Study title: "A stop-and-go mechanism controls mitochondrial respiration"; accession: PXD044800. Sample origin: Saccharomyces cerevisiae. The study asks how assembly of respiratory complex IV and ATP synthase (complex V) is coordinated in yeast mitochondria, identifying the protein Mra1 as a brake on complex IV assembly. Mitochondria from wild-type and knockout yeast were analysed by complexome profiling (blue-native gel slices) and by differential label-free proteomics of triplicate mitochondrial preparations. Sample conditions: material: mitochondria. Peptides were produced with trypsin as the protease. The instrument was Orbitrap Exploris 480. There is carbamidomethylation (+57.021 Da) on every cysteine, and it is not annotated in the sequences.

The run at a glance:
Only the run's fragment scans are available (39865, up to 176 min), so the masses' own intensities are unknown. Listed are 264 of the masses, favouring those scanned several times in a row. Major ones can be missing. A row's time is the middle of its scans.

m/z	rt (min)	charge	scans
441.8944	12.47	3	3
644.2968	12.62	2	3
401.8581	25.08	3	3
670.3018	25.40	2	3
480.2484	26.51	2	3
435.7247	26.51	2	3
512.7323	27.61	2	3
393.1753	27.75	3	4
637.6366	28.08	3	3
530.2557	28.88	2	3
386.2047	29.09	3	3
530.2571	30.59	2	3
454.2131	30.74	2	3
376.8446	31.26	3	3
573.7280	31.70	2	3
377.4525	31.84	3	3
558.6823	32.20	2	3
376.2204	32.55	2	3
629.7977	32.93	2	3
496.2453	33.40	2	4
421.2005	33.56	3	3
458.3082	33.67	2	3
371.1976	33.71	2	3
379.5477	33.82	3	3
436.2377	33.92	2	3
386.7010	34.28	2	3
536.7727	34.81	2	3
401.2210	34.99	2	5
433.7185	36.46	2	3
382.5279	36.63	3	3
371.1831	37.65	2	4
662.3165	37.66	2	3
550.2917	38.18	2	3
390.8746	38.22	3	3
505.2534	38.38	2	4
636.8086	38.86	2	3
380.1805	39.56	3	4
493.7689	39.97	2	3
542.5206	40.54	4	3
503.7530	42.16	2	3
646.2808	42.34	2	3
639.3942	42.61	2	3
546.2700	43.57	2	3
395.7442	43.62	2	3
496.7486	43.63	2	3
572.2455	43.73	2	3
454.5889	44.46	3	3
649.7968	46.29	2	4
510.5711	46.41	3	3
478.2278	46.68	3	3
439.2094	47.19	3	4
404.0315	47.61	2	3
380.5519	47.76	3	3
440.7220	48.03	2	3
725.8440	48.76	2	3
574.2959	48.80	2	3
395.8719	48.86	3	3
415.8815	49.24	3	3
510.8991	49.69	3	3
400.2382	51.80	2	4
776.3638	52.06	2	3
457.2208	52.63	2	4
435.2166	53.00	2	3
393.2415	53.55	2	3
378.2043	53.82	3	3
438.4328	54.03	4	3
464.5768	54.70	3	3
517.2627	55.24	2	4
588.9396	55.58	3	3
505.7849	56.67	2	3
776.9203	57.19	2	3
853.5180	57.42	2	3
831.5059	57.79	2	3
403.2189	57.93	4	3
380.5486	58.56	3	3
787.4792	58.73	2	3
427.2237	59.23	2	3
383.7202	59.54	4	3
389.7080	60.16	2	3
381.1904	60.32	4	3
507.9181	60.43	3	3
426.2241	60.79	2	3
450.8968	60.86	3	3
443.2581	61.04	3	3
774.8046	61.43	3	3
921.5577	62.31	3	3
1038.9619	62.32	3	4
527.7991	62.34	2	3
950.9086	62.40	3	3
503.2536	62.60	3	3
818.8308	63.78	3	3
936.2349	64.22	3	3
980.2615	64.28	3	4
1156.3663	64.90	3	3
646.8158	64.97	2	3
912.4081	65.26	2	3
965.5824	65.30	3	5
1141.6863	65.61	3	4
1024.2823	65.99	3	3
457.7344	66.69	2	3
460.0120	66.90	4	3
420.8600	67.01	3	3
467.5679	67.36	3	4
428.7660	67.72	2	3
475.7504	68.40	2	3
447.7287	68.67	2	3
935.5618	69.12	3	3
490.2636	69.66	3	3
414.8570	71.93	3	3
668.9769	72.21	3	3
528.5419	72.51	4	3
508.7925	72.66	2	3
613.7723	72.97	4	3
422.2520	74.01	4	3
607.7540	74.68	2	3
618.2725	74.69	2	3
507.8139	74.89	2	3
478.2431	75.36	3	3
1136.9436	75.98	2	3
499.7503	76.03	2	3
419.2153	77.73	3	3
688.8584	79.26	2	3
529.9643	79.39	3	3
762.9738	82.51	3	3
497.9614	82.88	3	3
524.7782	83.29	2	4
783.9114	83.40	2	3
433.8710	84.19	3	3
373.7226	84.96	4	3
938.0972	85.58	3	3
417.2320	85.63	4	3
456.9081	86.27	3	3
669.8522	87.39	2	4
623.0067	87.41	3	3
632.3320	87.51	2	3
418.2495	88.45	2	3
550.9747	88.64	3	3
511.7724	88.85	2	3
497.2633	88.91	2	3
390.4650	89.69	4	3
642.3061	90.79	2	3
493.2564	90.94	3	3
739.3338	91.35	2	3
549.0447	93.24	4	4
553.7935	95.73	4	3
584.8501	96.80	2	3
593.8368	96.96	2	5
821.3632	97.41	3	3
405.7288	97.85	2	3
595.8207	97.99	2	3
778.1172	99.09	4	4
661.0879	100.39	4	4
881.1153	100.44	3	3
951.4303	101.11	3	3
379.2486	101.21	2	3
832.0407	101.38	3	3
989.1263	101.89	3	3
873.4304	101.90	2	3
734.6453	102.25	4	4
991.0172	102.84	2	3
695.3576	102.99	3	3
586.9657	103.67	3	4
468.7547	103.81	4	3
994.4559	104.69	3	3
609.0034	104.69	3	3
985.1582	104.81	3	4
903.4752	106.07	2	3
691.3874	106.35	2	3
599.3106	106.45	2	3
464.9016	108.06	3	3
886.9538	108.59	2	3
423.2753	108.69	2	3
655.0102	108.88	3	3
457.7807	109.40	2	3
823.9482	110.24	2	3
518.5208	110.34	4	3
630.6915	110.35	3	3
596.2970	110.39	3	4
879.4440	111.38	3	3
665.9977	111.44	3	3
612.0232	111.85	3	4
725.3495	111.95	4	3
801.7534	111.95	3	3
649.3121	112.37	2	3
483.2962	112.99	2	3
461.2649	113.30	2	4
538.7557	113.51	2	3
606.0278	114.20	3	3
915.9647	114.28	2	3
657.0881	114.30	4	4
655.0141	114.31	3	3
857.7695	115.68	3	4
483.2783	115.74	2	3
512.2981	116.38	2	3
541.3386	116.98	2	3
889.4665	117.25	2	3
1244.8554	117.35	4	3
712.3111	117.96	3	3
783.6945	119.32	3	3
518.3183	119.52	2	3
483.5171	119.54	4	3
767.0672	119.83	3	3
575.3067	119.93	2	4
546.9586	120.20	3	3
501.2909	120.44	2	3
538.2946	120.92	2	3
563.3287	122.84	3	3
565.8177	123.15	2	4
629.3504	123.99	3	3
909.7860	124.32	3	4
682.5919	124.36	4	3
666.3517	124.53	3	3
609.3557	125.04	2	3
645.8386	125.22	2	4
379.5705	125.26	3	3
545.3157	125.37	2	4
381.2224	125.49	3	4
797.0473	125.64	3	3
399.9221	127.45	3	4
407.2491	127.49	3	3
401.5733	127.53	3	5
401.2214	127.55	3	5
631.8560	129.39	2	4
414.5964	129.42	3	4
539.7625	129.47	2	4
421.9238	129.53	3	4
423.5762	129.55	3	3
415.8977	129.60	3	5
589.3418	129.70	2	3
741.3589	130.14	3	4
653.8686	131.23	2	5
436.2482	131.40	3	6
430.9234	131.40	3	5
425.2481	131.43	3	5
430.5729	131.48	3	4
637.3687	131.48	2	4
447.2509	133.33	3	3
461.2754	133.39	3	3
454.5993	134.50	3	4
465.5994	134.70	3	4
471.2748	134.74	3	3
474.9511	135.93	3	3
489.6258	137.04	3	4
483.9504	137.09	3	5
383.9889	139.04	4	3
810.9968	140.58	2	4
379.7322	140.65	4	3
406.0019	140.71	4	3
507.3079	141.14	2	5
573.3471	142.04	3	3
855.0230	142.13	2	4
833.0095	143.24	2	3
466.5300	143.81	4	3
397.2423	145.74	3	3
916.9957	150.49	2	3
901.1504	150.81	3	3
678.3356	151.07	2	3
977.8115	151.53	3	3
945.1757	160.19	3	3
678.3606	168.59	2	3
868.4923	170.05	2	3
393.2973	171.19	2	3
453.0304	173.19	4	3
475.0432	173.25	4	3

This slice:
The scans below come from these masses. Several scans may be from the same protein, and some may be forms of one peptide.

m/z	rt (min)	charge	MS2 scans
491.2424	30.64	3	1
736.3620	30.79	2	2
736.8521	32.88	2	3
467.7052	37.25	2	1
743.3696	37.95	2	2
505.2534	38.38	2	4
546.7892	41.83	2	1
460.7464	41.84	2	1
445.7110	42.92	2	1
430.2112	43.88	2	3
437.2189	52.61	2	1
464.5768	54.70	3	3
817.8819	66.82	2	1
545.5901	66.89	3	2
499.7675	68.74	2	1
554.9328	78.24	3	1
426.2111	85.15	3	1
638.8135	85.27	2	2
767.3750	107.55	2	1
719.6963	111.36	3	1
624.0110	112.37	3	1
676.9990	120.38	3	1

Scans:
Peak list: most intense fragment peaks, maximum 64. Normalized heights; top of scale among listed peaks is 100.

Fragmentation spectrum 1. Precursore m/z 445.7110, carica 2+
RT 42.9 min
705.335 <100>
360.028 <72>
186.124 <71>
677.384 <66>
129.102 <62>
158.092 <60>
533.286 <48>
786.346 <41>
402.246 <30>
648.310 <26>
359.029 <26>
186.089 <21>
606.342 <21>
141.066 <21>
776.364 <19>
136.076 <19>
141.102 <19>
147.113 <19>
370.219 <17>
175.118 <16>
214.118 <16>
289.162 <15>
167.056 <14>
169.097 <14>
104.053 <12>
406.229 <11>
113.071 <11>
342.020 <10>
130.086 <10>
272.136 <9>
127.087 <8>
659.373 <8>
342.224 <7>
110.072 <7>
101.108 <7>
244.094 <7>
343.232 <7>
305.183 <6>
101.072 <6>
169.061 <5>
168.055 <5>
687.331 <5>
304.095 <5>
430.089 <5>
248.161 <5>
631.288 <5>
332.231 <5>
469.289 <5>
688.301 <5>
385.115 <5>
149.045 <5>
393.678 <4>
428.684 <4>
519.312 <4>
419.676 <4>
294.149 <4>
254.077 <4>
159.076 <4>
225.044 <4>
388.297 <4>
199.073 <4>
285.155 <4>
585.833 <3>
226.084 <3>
Peptide: NAGDMINR [0.99]
From: ATP synthase subunit gamma, mitochondrial (ATP3, P38077)
Ion assignments: 104.053: immonium M, 158.092: a2, 169.061: b2-17, 175.118: y1, 186.089: b2, 226.084: b3-17, 244.094: internal AGD, 272.136: y2-17, 289.162: y2, 304.095: internal GDM, 402.246: y3, 533.286: y4, 631.288: y5-17, 648.310: y5, 687.331: y6-18, 688.301: y6-17, 705.335: y6, 776.364: y7
Likely co-fragmented peptide: NVASLTGTK (2+), giving 147.113: y1, 214.118: b2, 248.161: y2, 285.155: b3, 305.183: y3, 406.229: y4, 519.312: y5, 606.342: y6, 677.384: y7

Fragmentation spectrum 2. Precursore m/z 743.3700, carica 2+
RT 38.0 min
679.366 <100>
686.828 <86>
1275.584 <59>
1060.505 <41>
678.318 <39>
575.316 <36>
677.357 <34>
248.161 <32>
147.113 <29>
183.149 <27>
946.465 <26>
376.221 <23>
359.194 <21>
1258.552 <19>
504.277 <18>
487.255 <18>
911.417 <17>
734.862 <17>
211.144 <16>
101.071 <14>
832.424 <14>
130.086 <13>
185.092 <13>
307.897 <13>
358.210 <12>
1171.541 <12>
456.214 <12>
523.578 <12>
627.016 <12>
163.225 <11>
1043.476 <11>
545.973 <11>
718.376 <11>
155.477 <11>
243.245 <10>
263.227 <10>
Peptide: LPSQNNNE[+14.0157]AQQTK [0.90]
From: Small ribosomal subunit protein uS9m (MRPS9, P38120)
Ion assignments: 101.071: immonium Q, 130.086: y1-17, 147.113: y1, 183.149: a2, 185.092: internal PS, 211.144: b2, 248.161: y2, 358.210: y3-18, 359.194: y3-17, 376.221: y3, 487.255: y4-17, 504.277: y4, 575.316: y5, 678.318: y12-17^2, 686.828: y12^2, 718.376: y6, 734.862: precursor-17^2, 832.424: y7, 911.417: b8, 946.465: y8, 1043.476: y9-17, 1060.505: y9, 1171.541: y10-17, 1258.552: y11-17, 1275.584: y11

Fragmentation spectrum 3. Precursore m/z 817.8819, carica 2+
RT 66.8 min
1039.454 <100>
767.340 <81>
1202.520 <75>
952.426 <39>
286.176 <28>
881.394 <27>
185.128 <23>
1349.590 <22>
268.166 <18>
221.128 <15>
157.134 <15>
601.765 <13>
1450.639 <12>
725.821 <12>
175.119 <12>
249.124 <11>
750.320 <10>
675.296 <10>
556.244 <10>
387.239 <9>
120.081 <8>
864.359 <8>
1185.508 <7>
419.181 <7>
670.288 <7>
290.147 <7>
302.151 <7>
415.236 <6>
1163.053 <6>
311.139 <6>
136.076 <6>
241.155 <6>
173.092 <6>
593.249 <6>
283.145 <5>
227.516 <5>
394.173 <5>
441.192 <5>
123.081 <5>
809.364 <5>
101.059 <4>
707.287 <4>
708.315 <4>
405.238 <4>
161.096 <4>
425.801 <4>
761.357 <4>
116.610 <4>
Peptide: LATFYSANPNHEDR [0.99]
From: Small ribosomal subunit protein uS9m (MRPS9, P38120)
Ion assignments: 120.081: immonium F, 136.076: immonium Y, 157.134: a2, 173.092: internal AT, 175.119: y1, 185.128: b2, 221.128: internal TF-28, 249.124: internal TF, 268.166: b3-18, 283.145: internal FY-28, 286.176: b3, 290.147: y2, 311.139: internal FY, 415.236: b4-18, 419.181: y3, 441.192: y7^2, 556.244: y4, 593.249: y10-17^2, 601.765: y10^2, 670.288: y5, 675.296: y11^2, 725.821: y12^2, 750.320: y6-17, 767.340: y6, 809.364: precursor-17^2, 864.359: y7-17, 881.394: y7, 952.426: y8, 1039.454: y9, 1185.508: y10-17, 1202.520: y10, 1349.590: y11, 1450.639: y12

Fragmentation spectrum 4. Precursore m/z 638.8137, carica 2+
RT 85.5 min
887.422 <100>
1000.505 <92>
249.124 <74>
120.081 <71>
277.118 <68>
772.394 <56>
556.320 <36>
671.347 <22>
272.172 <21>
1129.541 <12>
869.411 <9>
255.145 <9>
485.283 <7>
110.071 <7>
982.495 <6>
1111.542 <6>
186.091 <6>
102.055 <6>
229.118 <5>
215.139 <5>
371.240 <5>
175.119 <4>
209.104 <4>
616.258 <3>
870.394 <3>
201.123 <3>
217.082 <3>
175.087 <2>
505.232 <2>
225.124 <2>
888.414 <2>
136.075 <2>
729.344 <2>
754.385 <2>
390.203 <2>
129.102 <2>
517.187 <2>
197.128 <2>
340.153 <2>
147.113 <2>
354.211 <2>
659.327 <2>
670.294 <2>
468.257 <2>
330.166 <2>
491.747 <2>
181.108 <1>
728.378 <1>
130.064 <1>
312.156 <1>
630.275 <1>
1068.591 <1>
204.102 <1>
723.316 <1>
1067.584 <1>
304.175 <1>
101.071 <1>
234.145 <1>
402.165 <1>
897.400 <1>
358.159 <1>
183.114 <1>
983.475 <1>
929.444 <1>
Peptide: FEIDTDANVPR [0.99]
From: ATP synthase subunit gamma, mitochondrial (ATP3, P38077)
Ion assignments: 102.055: immonium E, 120.081: immonium F, 175.119: y1, 197.128: internal VP, 201.123: internal ID-28, 217.082: internal DT, 229.118: internal ID, 249.124: a2, 255.145: y2-17, 272.172: y2, 277.118: b2, 312.156: internal IDT-18, 330.166: internal IDT, 340.153: internal EID-18, 354.211: y3-17, 358.159: internal EID, 371.240: y3, 390.203: b3, 402.165: internal TDAN, 468.257: y4-17, 485.283: y4, 491.747: y9-18^2, 505.232: b4, 556.320: y5, 671.347: y6, 754.385: y7-18, 772.394: y7, 869.411: y8-18, 870.394: y8-17, 887.422: y8, 982.495: y9-18, 983.475: y9-17, 1000.505: y9, 1111.542: y10-18, 1129.541: y10

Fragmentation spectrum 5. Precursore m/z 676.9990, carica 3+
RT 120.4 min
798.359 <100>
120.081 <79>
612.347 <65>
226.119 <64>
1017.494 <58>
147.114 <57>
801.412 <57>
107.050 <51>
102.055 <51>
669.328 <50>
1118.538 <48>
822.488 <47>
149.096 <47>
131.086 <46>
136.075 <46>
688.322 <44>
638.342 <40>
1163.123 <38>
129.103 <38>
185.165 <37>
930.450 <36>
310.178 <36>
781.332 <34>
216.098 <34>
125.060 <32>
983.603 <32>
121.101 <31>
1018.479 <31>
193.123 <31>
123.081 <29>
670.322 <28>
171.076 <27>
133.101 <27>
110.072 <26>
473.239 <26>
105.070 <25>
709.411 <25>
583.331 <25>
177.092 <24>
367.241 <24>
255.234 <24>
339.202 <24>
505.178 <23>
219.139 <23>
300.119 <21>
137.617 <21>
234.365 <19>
Peptide: PQLTNDEITSELSQYYK [0.99]
From: Small ribosomal subunit protein uS9m (MRPS9, P38120)
Ion assignments: 102.055: immonium E, 129.103: y1-18, 136.075: immonium Y, 147.114: y1, 226.119: b2, 310.178: y2, 339.202: b3, 473.239: y3, 669.328: b6, 670.322: y5-18, 688.322: y5, 781.332: b7-17, 798.359: b7, 801.412: y6, 930.450: y7, 1017.494: y8, 1118.538: y9

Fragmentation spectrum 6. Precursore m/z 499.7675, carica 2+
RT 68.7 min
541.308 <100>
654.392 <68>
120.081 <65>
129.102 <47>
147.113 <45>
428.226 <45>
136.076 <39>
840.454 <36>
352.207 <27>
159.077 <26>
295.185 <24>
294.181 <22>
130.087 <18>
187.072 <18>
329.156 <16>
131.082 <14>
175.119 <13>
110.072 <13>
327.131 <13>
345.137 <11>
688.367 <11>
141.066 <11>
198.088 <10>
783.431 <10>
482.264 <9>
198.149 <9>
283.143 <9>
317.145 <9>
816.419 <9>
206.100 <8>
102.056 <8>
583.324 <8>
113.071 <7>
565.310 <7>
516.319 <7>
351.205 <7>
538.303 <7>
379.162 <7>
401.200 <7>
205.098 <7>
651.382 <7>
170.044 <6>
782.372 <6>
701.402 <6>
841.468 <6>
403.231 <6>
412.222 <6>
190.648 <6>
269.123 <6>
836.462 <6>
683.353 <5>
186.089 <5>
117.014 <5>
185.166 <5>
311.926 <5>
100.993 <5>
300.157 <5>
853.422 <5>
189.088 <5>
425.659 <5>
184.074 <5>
Peptide: GTGEILVN[-17.0265]GR [0.75]
From: Small ribosomal subunit protein uS9m (MRPS9, P38120), if the peptide is right
Ion assignments: 102.056: immonium E, 131.082: a2, 141.066: b2-18, 159.077: b2, 175.119: y1, 187.072: internal GE, 198.088: b3-18, 300.157: internal GEI, 317.145: a4, 327.131: b4-18, 329.156: y3, 345.137: b4, 401.200: internal TGEI, 412.222: y8-17^2, 428.226: y4, 541.308: y5, 654.392: y6, 783.431: y7, 840.454: y8

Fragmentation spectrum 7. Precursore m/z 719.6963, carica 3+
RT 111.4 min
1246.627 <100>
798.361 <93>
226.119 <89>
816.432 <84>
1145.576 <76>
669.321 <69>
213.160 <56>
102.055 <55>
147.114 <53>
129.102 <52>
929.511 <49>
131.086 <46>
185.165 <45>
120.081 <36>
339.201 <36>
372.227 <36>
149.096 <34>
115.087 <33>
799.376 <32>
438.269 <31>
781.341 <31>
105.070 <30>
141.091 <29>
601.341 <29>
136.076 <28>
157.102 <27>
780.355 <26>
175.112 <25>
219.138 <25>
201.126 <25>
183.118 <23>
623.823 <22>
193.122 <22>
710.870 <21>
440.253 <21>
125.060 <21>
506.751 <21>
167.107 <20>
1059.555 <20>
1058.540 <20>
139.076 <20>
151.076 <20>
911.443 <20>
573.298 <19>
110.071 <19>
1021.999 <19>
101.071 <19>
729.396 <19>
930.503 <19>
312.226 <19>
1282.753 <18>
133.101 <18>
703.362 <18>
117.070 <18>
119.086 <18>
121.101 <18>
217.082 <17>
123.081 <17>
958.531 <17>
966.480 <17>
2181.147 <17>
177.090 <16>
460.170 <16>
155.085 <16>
Against scan 5, this peptide measures about 128.09 Da heavier. Shared peaks include that scan's b2, b3, b6, b7 and y1. Shifted by that mass: scan 5's y2 to 438.269 (y3 here), y3 to 601.341 (y4 here), y5 to 816.432 (y6 here), y6 to 929.511 (y7 here), y7 to 1058.540 (y8 here).
Peptide: PQLTNDEITSELSQYYKK [0.99]
From: Small ribosomal subunit protein uS9m (MRPS9, P38120)
Ion assignments: 101.071: immonium Q, 102.055: immonium E, 129.102: y1-18, 136.076: immonium Y, 147.114: y1, 201.126: internal LS, 217.082: internal SE, 226.119: b2, 339.201: b3, 438.269: y3, 440.253: b4, 460.170: internal TNDE, 573.298: y9^2, 601.341: y4, 623.823: y10^2, 669.321: b6, 729.396: y5, 780.355: b7-18, 781.341: b7-17, 798.361: b7, 816.432: y6, 911.443: b8, 929.511: y7, 966.480: y16^2, 1021.999: y17-17^2, 1058.540: y8, 1145.576: y9, 1246.627: y10

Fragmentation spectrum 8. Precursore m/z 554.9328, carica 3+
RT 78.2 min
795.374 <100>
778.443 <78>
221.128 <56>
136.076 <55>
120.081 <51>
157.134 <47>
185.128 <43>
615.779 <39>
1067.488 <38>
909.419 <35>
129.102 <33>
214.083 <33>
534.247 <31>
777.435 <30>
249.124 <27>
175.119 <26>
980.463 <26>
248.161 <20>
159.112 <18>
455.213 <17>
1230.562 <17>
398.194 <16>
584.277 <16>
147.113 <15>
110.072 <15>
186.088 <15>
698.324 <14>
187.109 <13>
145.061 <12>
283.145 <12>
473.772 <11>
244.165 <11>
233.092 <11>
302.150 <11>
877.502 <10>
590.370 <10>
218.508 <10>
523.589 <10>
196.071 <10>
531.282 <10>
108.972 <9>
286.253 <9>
Peptide: none found

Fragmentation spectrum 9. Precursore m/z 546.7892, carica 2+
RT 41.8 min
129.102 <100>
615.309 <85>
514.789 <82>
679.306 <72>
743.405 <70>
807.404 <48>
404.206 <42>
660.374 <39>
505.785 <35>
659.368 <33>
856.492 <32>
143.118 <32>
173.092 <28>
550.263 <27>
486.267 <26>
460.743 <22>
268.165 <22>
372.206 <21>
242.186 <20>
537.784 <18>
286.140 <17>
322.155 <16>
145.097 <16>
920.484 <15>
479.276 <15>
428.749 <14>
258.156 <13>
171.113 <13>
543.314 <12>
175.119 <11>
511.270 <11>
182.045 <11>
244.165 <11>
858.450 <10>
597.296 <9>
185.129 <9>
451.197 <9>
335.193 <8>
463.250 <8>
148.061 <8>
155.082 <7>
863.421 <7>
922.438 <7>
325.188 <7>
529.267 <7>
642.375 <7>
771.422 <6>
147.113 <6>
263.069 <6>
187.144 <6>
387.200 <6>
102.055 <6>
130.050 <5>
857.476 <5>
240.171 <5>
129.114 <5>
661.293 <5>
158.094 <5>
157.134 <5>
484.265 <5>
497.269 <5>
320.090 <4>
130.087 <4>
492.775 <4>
Peptide: ATLKEVEM[+15.9949]R [0.99]
From: ATP synthase subunit gamma, mitochondrial (ATP3, P38077)
Ion assignments: 102.055: immonium E, 129.114: immonium R, 145.097: a2, 155.082: b2-18, 158.094: y1-17, 173.092: b2, 175.119: y1, 258.156: y2-64, 268.165: b3-18, 322.155: y2, 372.206: y6-64^2, 387.200: y3-64, 404.206: y6^2, 428.749: y7-64^2, 451.197: y3, 460.743: y7^2, 486.267: y4-64, 511.270: y8^2, 514.789: precursor-64^2, 537.784: precursor-18^2, 543.314: b5, 550.263: y4, 615.309: y5-64, 642.375: b6, 661.293: y5-18, 679.306: y5, 743.405: y6-64, 771.422: b7, 807.404: y6, 856.492: y7-64, 920.484: y7

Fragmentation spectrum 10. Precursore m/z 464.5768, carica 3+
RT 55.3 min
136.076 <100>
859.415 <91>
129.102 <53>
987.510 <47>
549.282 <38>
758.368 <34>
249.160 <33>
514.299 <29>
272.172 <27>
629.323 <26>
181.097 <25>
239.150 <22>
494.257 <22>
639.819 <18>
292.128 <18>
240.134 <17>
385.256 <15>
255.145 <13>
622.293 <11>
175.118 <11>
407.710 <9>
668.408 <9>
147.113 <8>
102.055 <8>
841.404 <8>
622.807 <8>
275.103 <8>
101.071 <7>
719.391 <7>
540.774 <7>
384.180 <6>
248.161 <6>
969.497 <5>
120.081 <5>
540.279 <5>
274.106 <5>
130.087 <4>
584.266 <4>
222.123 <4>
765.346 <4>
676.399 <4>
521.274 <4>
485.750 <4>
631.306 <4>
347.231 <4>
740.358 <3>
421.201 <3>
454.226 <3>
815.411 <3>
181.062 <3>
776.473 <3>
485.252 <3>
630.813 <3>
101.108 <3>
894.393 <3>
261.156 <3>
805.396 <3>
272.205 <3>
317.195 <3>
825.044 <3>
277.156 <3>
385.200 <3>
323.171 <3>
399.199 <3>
Peptide: IYQKTEDELPR [0.99]
From: Small ribosomal subunit protein uS9m (MRPS9, P38120)
Ion assignments: 101.071: immonium Q, 101.108: immonium K, 102.055: immonium E, 136.076: immonium Y, 175.118: y1, 249.160: a2, 255.145: y2-17, 272.172: y2, 277.156: b2, 292.128: internal YQ, 385.256: y3, 421.201: y7-18^2, 485.252: y8-18^2, 485.750: y8-17^2, 494.257: y8^2, 514.299: y4, 521.274: internal YQKT, 549.282: y9-18^2, 629.323: y5, 630.813: y10-18^2, 631.306: y10-17^2, 639.819: y10^2, 740.358: y6-18, 758.368: y6, 841.404: y7-18, 859.415: y7, 969.497: y8-18, 987.510: y8

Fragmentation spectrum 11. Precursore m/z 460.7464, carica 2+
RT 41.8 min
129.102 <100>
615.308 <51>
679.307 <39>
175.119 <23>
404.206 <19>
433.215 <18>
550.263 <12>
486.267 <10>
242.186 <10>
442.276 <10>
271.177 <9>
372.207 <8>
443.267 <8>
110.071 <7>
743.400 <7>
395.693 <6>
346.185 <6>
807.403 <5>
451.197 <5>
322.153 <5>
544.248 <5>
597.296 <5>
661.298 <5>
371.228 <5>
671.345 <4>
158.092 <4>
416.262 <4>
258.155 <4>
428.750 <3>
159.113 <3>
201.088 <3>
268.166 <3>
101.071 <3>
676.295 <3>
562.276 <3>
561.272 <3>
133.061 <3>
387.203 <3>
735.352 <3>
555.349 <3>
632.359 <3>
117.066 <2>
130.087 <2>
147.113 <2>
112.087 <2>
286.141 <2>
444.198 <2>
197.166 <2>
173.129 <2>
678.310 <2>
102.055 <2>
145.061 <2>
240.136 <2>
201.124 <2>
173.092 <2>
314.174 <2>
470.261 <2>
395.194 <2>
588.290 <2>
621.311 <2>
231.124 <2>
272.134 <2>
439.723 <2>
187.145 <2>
Compared with scan 9, the neutral mass is about 172.09 Da lighter. Recurring here: that scan's y1, y2, y3, y4, y5, y6 and y6^2. Moved by the same mass: scan 9's b5 to 371.228 (b3 here).
Peptide: LKEVEM[+15.9949]R [0.99]
From: ATP synthase subunit gamma, mitochondrial (ATP3, P38077)
Ion assignments: 102.055: immonium E, 112.087: immonium R-17, 158.092: y1-17, 175.119: y1, 242.186: b2, 258.155: y2-64, 322.153: y2, 371.228: b3, 372.207: y6-64^2, 395.194: y6-18^2, 395.693: y6-17^2, 404.206: y6^2, 428.750: precursor-64^2, 451.197: y3, 486.267: y4-64, 550.263: y4, 615.308: y5-64, 661.298: y5-18, 679.307: y5, 743.400: y6-64, 807.403: y6

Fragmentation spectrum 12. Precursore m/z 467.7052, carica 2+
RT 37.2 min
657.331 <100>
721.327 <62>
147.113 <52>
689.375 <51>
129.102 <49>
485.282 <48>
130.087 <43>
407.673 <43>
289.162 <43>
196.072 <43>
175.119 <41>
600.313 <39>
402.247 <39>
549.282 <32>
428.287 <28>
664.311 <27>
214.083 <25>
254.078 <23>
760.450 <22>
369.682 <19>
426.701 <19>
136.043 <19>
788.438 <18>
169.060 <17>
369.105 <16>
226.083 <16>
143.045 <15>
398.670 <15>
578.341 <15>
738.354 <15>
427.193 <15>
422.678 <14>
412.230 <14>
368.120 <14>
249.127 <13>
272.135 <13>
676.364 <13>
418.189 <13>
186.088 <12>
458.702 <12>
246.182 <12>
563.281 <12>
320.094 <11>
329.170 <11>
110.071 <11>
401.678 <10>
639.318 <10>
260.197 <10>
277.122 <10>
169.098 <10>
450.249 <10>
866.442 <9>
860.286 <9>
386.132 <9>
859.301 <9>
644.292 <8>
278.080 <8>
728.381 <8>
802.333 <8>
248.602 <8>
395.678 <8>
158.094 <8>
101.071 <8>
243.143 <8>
Relative to scan 1, this peptide measures about 43.99 Da heavier. The peaks in common include scan 1's y1, y2 and y3.
Peptide: [+27.9949]-NAGDM[+15.9949]INR [0.85]
From: ATP synthase subunit gamma, mitochondrial (ATP3, P38077)
Ion assignments: 143.045: b1, 158.094: y1-17, 175.119: y1, 186.088: a2, 196.072: b2-18, 214.083: b2, 254.078: b3-17, 272.135: y2-17, 289.162: y2, 320.094: internal GDM[+15.9949], 368.120: b4-18, 369.105: b4-17, 386.132: b4, 402.247: y3, 458.702: precursor-18^2, 485.282: y4-64, 549.282: y4, 600.313: y5-64, 657.331: y6-64, 664.311: y5, 721.327: y6

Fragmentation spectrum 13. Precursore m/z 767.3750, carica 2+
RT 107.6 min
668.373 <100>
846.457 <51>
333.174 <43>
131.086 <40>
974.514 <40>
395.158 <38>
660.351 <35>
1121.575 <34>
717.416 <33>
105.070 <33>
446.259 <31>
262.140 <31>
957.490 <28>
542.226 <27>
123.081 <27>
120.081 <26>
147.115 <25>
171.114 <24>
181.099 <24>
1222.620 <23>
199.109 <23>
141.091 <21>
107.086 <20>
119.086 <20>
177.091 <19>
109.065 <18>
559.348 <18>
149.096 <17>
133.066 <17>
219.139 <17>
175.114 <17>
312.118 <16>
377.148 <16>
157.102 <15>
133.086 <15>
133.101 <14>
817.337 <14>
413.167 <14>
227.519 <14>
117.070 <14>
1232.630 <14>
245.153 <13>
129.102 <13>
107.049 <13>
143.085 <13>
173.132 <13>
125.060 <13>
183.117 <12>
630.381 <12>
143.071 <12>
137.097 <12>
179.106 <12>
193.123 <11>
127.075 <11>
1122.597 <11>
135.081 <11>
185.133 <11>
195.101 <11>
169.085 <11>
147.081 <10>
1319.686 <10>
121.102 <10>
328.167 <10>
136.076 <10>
Peptide: [+27.9949]-DAPTFQESALIADK [0.90]
From: ATP synthase subunit gamma, mitochondrial (ATP3, P38077)
Ion assignments: 120.081: immonium F, 129.102: y1-18, 147.115: y1, 171.114: internal PT-28, 181.099: internal PT-18, 199.109: internal PT, 262.140: y2, 312.118: b3, 333.174: y3, 395.158: b4-18, 413.167: b4, 446.259: y4, 542.226: b5-18, 559.348: y5, 630.381: y6, 660.351: y12^2, 717.416: y7, 817.337: b7, 846.457: y8, 957.490: y9-17, 974.514: y9, 1121.575: y10, 1222.620: y11, 1319.686: y12

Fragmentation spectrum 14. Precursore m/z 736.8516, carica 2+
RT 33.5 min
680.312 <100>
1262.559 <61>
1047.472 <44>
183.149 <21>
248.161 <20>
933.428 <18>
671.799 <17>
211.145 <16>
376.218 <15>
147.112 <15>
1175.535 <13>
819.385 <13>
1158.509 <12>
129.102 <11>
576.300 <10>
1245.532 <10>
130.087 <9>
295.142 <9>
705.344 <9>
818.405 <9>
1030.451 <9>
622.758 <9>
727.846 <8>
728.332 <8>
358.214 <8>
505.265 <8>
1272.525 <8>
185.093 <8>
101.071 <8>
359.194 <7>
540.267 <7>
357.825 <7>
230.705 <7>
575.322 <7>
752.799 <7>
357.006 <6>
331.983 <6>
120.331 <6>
Compared with scan 2, the neutral mass is about 13.04 Da lighter. The peaks in common include scan 2's b2, y1, y2 and y3. Shifted by that mass: that scan's y6 to 705.344, y7 to 819.385, y8 to 933.428, y9 to 1047.472, y11 to 1262.559.
Peptide: LPSQNNNEAQ[+0.9840]QTK [0.95]
From: Small ribosomal subunit protein uS9m (MRPS9, P38120)
Ion assignments: 101.071: immonium Q, 129.102: y1-18, 130.087: y1-17, 147.112: y1, 183.149: a2, 185.093: internal PS, 211.145: b2, 248.161: y2, 358.214: y3-18, 359.194: y3-17, 376.218: y3, 505.265: y4, 576.300: y5, 671.799: y12-17^2, 680.312: y12^2, 705.344: y6, 727.846: precursor-18^2, 728.332: precursor-17^2, 819.385: y7, 933.428: y8, 1030.451: y9-17, 1047.472: y9, 1158.509: y10-17, 1175.535: y10, 1245.532: y11-17, 1262.559: y11

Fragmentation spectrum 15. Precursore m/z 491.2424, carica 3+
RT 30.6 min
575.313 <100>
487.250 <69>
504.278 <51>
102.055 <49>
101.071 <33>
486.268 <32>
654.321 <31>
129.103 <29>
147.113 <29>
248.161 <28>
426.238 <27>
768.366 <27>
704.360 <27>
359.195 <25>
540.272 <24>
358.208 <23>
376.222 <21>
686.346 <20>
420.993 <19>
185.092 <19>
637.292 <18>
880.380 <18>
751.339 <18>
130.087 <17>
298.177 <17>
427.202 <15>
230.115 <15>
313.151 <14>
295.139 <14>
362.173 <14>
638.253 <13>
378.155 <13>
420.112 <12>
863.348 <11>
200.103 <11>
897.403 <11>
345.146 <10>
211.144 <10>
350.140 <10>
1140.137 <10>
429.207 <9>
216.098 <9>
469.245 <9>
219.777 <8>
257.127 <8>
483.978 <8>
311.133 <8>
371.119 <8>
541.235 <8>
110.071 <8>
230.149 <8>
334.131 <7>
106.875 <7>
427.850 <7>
Relative to scan 14, this peptide measures about 0.98 Da lighter. Recurring here: that scan's b2, y1, y2 and y3. Moved by the same mass: scan 14's y4 to 504.278, y5 to 575.313, y6 to 704.360.
Peptide: LPSQNNNEAQQTK [0.95]
From: Small ribosomal subunit protein uS9m (MRPS9, P38120)
Ion assignments: 101.071: immonium Q, 102.055: immonium E, 129.103: y1-18, 130.087: y1-17, 147.113: y1, 185.092: internal PS, 200.103: internal AQ, 211.144: b2, 216.098: internal SQ, 230.115: internal QT, 230.149: y2-18, 248.161: y2, 257.127: internal QQ, 295.139: internal PSQ-18, 298.177: b3, 313.151: internal PSQ, 358.208: y3-18, 359.195: y3-17, 376.222: y3, 426.238: b4, 486.268: y4-18, 487.250: y4-17, 504.278: y4, 540.272: b5, 541.235: internal PSQNN, 575.313: y5, 637.292: b6-17, 654.321: b6, 686.346: y6-18, 704.360: y6, 751.339: b7-17, 768.366: b7, 880.380: b8-17, 897.403: b8

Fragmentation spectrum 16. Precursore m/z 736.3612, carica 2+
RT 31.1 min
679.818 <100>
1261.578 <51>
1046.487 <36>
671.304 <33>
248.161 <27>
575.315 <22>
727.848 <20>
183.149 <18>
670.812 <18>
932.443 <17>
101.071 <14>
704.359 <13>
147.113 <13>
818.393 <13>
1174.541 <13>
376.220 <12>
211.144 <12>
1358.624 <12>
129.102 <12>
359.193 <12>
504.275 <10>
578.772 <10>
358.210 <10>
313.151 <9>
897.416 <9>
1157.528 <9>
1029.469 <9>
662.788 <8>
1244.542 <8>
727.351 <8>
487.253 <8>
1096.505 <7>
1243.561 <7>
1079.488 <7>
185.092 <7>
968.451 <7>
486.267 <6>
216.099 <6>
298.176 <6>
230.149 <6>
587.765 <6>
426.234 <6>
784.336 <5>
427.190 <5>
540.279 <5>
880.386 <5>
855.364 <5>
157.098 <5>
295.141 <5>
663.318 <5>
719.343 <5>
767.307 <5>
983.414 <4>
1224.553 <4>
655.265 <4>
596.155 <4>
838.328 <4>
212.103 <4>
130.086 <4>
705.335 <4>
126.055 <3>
The same neutral mass as scan 15, in a different charge state and at about the same time. Shared peaks include that scan's b5, b8, y1, y2, y3, y4, y5 and y6.
Peptide: LPSQNNNEAQQTK [0.99]
From: Small ribosomal subunit protein uS9m (MRPS9, P38120)
Ion assignments: 101.071: immonium Q, 129.102: y1-18, 130.086: y1-17, 147.113: y1, 157.098: internal PS-28, 183.149: a2, 185.092: internal PS, 211.144: b2, 216.099: internal SQ, 230.149: y2-18, 248.161: y2, 295.141: internal PSQ-18, 298.176: b3, 313.151: internal PSQ, 358.210: y3-18, 359.193: y3-17, 376.220: y3, 426.234: b4, 427.190: internal PSQN, 486.267: y4-18, 487.253: y4-17, 504.275: y4, 540.279: b5, 575.315: y5, 578.772: y10-18^2, 670.812: y12-18^2, 671.304: y12-17^2, 679.818: y12^2, 704.359: y6, 727.351: precursor-18^2, 727.848: precursor-17^2, 818.393: y7, 880.386: b8-17, 897.416: b8, 932.443: y8, 968.451: b9, 1029.469: y9-17, 1046.487: y9, 1079.488: b10-17, 1096.505: b10, 1157.528: y10-17, 1174.541: y10, 1224.553: b11, 1243.561: y11-18, 1244.542: y11-17, 1261.578: y11, 1358.624: y12

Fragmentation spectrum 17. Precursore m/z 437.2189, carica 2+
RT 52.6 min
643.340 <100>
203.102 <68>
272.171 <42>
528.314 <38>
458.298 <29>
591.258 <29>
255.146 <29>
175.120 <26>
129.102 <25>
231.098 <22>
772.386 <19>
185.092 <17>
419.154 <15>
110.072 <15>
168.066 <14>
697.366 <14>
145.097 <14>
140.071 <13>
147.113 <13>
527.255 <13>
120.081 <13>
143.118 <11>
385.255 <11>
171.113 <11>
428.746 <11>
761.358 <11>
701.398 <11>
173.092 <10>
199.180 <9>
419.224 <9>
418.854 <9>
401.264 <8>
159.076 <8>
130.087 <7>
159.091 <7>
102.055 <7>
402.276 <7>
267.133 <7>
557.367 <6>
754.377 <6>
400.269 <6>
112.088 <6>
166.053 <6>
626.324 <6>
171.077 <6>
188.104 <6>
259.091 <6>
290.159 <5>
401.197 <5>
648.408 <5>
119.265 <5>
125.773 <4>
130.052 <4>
Compared with scan 10, the neutral mass is about 518.29 Da lighter. Shared peaks include scan 10's y1, y2 and y3.
Peptide: TEDE[+14.0157]LPR [0.90]
From: Small ribosomal subunit protein uS9m (MRPS9, P38120)
Ion assignments: 102.055: immonium E, 112.088: immonium R-17, 175.120: y1, 203.102: a2, 231.098: b2, 255.146: y2-17, 259.091: internal DE[+14.0157], 272.171: y2, 385.255: y3, 528.314: y4, 643.340: y5, 754.377: y6-18, 772.386: y6

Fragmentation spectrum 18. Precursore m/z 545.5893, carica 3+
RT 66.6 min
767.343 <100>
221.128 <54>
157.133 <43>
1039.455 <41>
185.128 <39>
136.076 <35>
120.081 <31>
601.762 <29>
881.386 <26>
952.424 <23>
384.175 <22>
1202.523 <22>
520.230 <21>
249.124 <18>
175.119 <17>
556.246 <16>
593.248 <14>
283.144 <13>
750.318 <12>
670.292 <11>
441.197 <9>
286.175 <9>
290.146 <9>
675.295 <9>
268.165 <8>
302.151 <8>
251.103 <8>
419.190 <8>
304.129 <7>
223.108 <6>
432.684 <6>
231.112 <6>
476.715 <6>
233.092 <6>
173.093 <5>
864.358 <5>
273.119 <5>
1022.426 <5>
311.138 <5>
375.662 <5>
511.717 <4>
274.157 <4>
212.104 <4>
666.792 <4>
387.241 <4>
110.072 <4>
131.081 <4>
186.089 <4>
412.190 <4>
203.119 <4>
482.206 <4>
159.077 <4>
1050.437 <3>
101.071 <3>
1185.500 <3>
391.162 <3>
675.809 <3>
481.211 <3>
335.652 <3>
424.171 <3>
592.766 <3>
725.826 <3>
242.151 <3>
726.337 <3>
The same neutral mass as scan 3, at another charge and at about the same time. Shared peaks include scan 3's y7, y7^2, y8, y9, y10, y10^2, y11^2 and y12^2.
Peptide: LATFYSANPNHEDR [0.99]
From: Small ribosomal subunit protein uS9m (MRPS9, P38120)
Ion assignments: 110.072: immonium H, 120.081: immonium F, 131.081: internal SA-28, 136.076: immonium Y, 157.133: a2, 159.077: internal SA, 173.093: internal AT, 175.119: y1, 185.128: b2, 186.089: internal AN, 212.104: internal NP, 221.128: internal TF-28, 223.108: internal YS-28, 231.112: internal TF-18, 233.092: internal YS-18, 249.124: internal TF, 251.103: internal YS, 268.165: b3-18, 273.119: y2-17, 283.144: internal FY-28, 286.175: b3, 290.146: y2, 311.138: internal FY, 335.652: y5^2, 375.662: y6-17^2, 384.175: y6^2, 412.190: internal TFY, 419.190: y3, 432.684: y7-17^2, 441.197: y7^2, 476.715: y8^2, 511.717: y9-17^2, 520.230: y9^2, 556.246: y4, 593.248: y10-17^2, 601.762: y10^2, 670.292: y5, 675.295: y11^2, 725.826: y12^2, 750.318: y6-17, 767.343: y6, 864.358: y7-17, 881.386: y7, 952.424: y8, 1022.426: y9-17, 1039.455: y9, 1185.500: y10-17, 1202.523: y10

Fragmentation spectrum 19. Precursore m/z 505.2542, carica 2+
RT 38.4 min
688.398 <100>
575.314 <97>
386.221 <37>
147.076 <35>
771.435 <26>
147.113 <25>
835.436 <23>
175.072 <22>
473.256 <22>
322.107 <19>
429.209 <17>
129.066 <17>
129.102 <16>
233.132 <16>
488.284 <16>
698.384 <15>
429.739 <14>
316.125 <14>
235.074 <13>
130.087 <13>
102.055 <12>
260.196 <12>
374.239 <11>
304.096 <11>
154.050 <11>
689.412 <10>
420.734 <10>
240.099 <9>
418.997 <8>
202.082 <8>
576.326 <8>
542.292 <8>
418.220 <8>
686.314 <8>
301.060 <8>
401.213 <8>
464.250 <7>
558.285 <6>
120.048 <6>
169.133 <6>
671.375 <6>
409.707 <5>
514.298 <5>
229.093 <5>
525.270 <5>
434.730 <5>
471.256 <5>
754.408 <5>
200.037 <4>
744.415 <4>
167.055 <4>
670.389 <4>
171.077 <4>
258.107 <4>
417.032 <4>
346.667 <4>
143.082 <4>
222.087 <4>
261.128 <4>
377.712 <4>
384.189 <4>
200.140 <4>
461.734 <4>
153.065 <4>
Peptide: SSM[+15.9949]LSNNIK [0.99]
From: Small ribosomal subunit protein uS9m (MRPS9, P38120)
Ion assignments: 129.102: y1-18, 130.087: y1-17, 147.076: a2, 147.113: y1, 175.072: b2, 202.082: internal SN, 229.093: internal NN, 233.132: internal M[+15.9949]L-28, 235.074: internal SM[+15.9949], 258.107: b3-64, 260.196: y2, 261.128: internal M[+15.9949]L, 304.096: b3-18, 316.125: internal SNN, 322.107: b3, 374.239: y3, 386.221: y7-64^2, 409.707: y7-17^2, 418.220: y7^2, 429.209: internal LSNN, 429.739: y8-64^2, 461.734: y8^2, 471.256: y4-17, 473.256: precursor-64^2, 488.284: y4, 558.285: y5-17, 575.314: y5, 670.389: y6-18, 671.375: y6-17, 686.314: b7-64, 688.398: y6, 771.435: y7-64, 835.436: y7

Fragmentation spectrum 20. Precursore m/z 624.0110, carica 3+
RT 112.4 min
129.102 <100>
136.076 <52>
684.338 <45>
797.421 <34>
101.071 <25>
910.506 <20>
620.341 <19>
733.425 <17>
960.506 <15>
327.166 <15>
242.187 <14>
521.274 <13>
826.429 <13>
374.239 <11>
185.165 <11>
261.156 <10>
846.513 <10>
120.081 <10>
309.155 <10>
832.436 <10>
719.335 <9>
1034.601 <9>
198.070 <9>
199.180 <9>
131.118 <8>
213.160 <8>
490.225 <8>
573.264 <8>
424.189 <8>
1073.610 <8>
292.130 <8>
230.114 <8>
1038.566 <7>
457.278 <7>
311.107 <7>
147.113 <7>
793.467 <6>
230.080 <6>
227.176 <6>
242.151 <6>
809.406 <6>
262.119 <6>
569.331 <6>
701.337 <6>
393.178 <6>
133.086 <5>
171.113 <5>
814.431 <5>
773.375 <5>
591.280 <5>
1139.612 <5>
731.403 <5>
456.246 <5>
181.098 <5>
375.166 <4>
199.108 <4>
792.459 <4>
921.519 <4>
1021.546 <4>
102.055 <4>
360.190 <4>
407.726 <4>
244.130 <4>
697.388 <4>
Peptide: LKPTQYTQLLYM[+15.9949]LNK [0.99]
From: Small ribosomal subunit protein uS9m (MRPS9, P38120)
Ion assignments: 101.071: immonium Q, 129.102: y1-18, 136.076: immonium Y, 147.113: y1, 242.187: b2, 244.130: y2-17, 261.156: y2, 309.155: internal PTQ-18, 327.166: internal PTQ, 374.239: y3, 375.166: internal M[+15.9949]LN, 393.178: internal TQY, 407.726: b7-18^2, 424.189: internal LYM[+15.9949], 457.278: y4-64, 521.274: y4, 591.280: internal PTQYT, 620.341: y5-64, 684.338: y5, 719.335: internal PTQYTQ, 731.403: b6, 733.425: y6-64, 797.421: y6, 846.513: y7-64, 910.506: y7, 960.506: b8, 1021.546: y8-17, 1038.566: y8, 1073.610: b9, 1139.612: y9

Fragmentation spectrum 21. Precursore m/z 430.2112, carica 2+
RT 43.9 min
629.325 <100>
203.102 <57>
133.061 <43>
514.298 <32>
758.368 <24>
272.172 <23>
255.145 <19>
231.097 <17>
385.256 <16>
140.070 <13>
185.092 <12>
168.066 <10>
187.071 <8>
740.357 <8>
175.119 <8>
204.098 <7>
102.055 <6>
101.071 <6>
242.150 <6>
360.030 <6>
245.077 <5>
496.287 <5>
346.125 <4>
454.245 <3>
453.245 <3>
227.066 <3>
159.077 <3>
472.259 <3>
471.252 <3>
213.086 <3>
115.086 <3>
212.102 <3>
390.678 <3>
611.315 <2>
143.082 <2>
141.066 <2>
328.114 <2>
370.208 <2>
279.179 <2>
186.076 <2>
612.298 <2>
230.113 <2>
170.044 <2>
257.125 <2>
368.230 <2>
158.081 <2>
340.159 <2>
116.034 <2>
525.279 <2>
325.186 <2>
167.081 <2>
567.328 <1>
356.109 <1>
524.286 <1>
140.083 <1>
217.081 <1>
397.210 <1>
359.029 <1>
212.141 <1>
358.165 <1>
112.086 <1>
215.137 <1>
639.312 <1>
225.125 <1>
Compared with scan 17, this peptide measures about 14.02 Da lighter. The peaks in common include that scan's b2, y1, y2 and y3. Moved by the same mass: scan 17's y4 to 514.298, y5 to 629.325, y6 to 758.368.
Peptide: TEDELPR [0.99]
From: Small ribosomal subunit protein uS9m (MRPS9, P38120)
Ion assignments: 102.055: immonium E, 112.086: immonium R-17, 175.119: y1, 203.102: a2, 213.086: b2-18, 217.081: internal ED-28, 227.066: internal ED-18, 231.097: b2, 245.077: internal ED, 255.145: y2-17, 272.172: y2, 328.114: b3-18, 346.125: b3, 368.230: y3-17, 385.256: y3, 496.287: y4-18, 514.298: y4, 611.315: y5-18, 612.298: y5-17, 629.325: y5, 740.357: y6-18, 758.368: y6

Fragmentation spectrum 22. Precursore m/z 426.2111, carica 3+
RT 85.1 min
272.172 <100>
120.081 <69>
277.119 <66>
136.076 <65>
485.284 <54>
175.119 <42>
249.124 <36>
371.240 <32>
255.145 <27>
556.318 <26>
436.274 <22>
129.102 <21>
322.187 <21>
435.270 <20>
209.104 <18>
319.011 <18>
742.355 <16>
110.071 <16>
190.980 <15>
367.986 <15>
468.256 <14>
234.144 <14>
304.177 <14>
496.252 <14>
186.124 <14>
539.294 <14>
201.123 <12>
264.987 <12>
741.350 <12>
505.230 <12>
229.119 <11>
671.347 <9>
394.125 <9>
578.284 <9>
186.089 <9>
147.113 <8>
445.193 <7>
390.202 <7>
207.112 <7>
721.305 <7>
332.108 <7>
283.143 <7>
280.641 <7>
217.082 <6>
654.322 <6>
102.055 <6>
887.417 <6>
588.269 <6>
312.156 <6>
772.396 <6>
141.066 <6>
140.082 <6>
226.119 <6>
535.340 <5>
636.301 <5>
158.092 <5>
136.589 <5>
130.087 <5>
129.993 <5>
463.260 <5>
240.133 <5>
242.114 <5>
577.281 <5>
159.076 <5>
The same neutral mass as scan 4, in a different charge state and at about the same time. The peaks in common include scan 4's y1, y2, y3, y4, y5, y6, y7 and y8.
Peptide: FEIDTDANVPR [0.99]
From: ATP synthase subunit gamma, mitochondrial (ATP3, P38077)
Ion assignments: 102.055: immonium E, 120.081: immonium F, 136.589: y2^2, 158.092: y1-17, 175.119: y1, 186.089: internal AN, 186.124: y3^2, 201.123: internal ID-28, 217.082: internal DT, 229.119: internal ID, 249.124: a2, 255.145: y2-17, 272.172: y2, 277.119: b2, 332.108: internal DTD, 371.240: y3, 390.202: b3, 445.193: internal IDTD, 468.256: y4-17, 485.284: y4, 505.230: b4, 539.294: y5-17, 556.318: y5, 588.269: b5-18, 654.322: y6-17, 671.347: y6, 721.305: b6, 772.396: y7, 887.417: y8

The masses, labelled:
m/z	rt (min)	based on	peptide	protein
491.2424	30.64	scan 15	LPSQNNNEAQQTK	MRPS9
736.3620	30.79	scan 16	LPSQNNNEAQQTK	MRPS9
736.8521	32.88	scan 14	LPSQNNNEAQ[+0.9840]QTK	MRPS9
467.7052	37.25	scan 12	[+27.9949]-NAGDM[+15.9949]INR	ATP3
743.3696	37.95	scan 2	LPSQNNNE[+14.0157]AQQTK	MRPS9
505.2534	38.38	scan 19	SSM[+15.9949]LSNNIK	MRPS9
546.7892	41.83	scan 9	ATLKEVEM[+15.9949]R	ATP3
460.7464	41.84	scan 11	LKEVEM[+15.9949]R	ATP3
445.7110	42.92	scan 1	NAGDMINR	ATP3
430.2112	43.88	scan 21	TEDELPR	MRPS9
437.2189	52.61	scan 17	TEDE[+14.0157]LPR	MRPS9
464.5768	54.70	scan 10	IYQKTEDELPR	MRPS9
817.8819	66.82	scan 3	LATFYSANPNHEDR	MRPS9
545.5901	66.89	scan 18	LATFYSANPNHEDR	MRPS9
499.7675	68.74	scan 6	GTGEILVN[-17.0265]GR (uncertain)	MRPS9, if the peptide is right
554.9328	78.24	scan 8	no label	-
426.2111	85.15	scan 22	FEIDTDANVPR	ATP3
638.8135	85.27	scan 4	FEIDTDANVPR	ATP3
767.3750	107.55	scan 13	[+27.9949]-DAPTFQESALIADK	ATP3
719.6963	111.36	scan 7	PQLTNDEITSELSQYYKK	MRPS9
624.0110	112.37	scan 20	LKPTQYTQLLYM[+15.9949]LNK	MRPS9
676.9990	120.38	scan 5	PQLTNDEITSELSQYYK	MRPS9

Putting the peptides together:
- Scans 1, 4, 9, 11, 12, 13 and 22: 5 peptides of ATP synthase subunit gamma, mitochondrial (ATP3, P38077). These scans cover residues 34-42, 169-182, 230-240 and 276-283 of its 311 residues.
- Scans 2, 3, 5, 7, 10, 14, 15, 16, 17, 18, 19, 20 and 21: 8 peptides of Small ribosomal subunit protein uS9m (MRPS9, P38120). These scans cover residues 25-35, 41-54, 68-80, 98-112 and 118-144 of its 278 residues. Scan 6 may belong here too.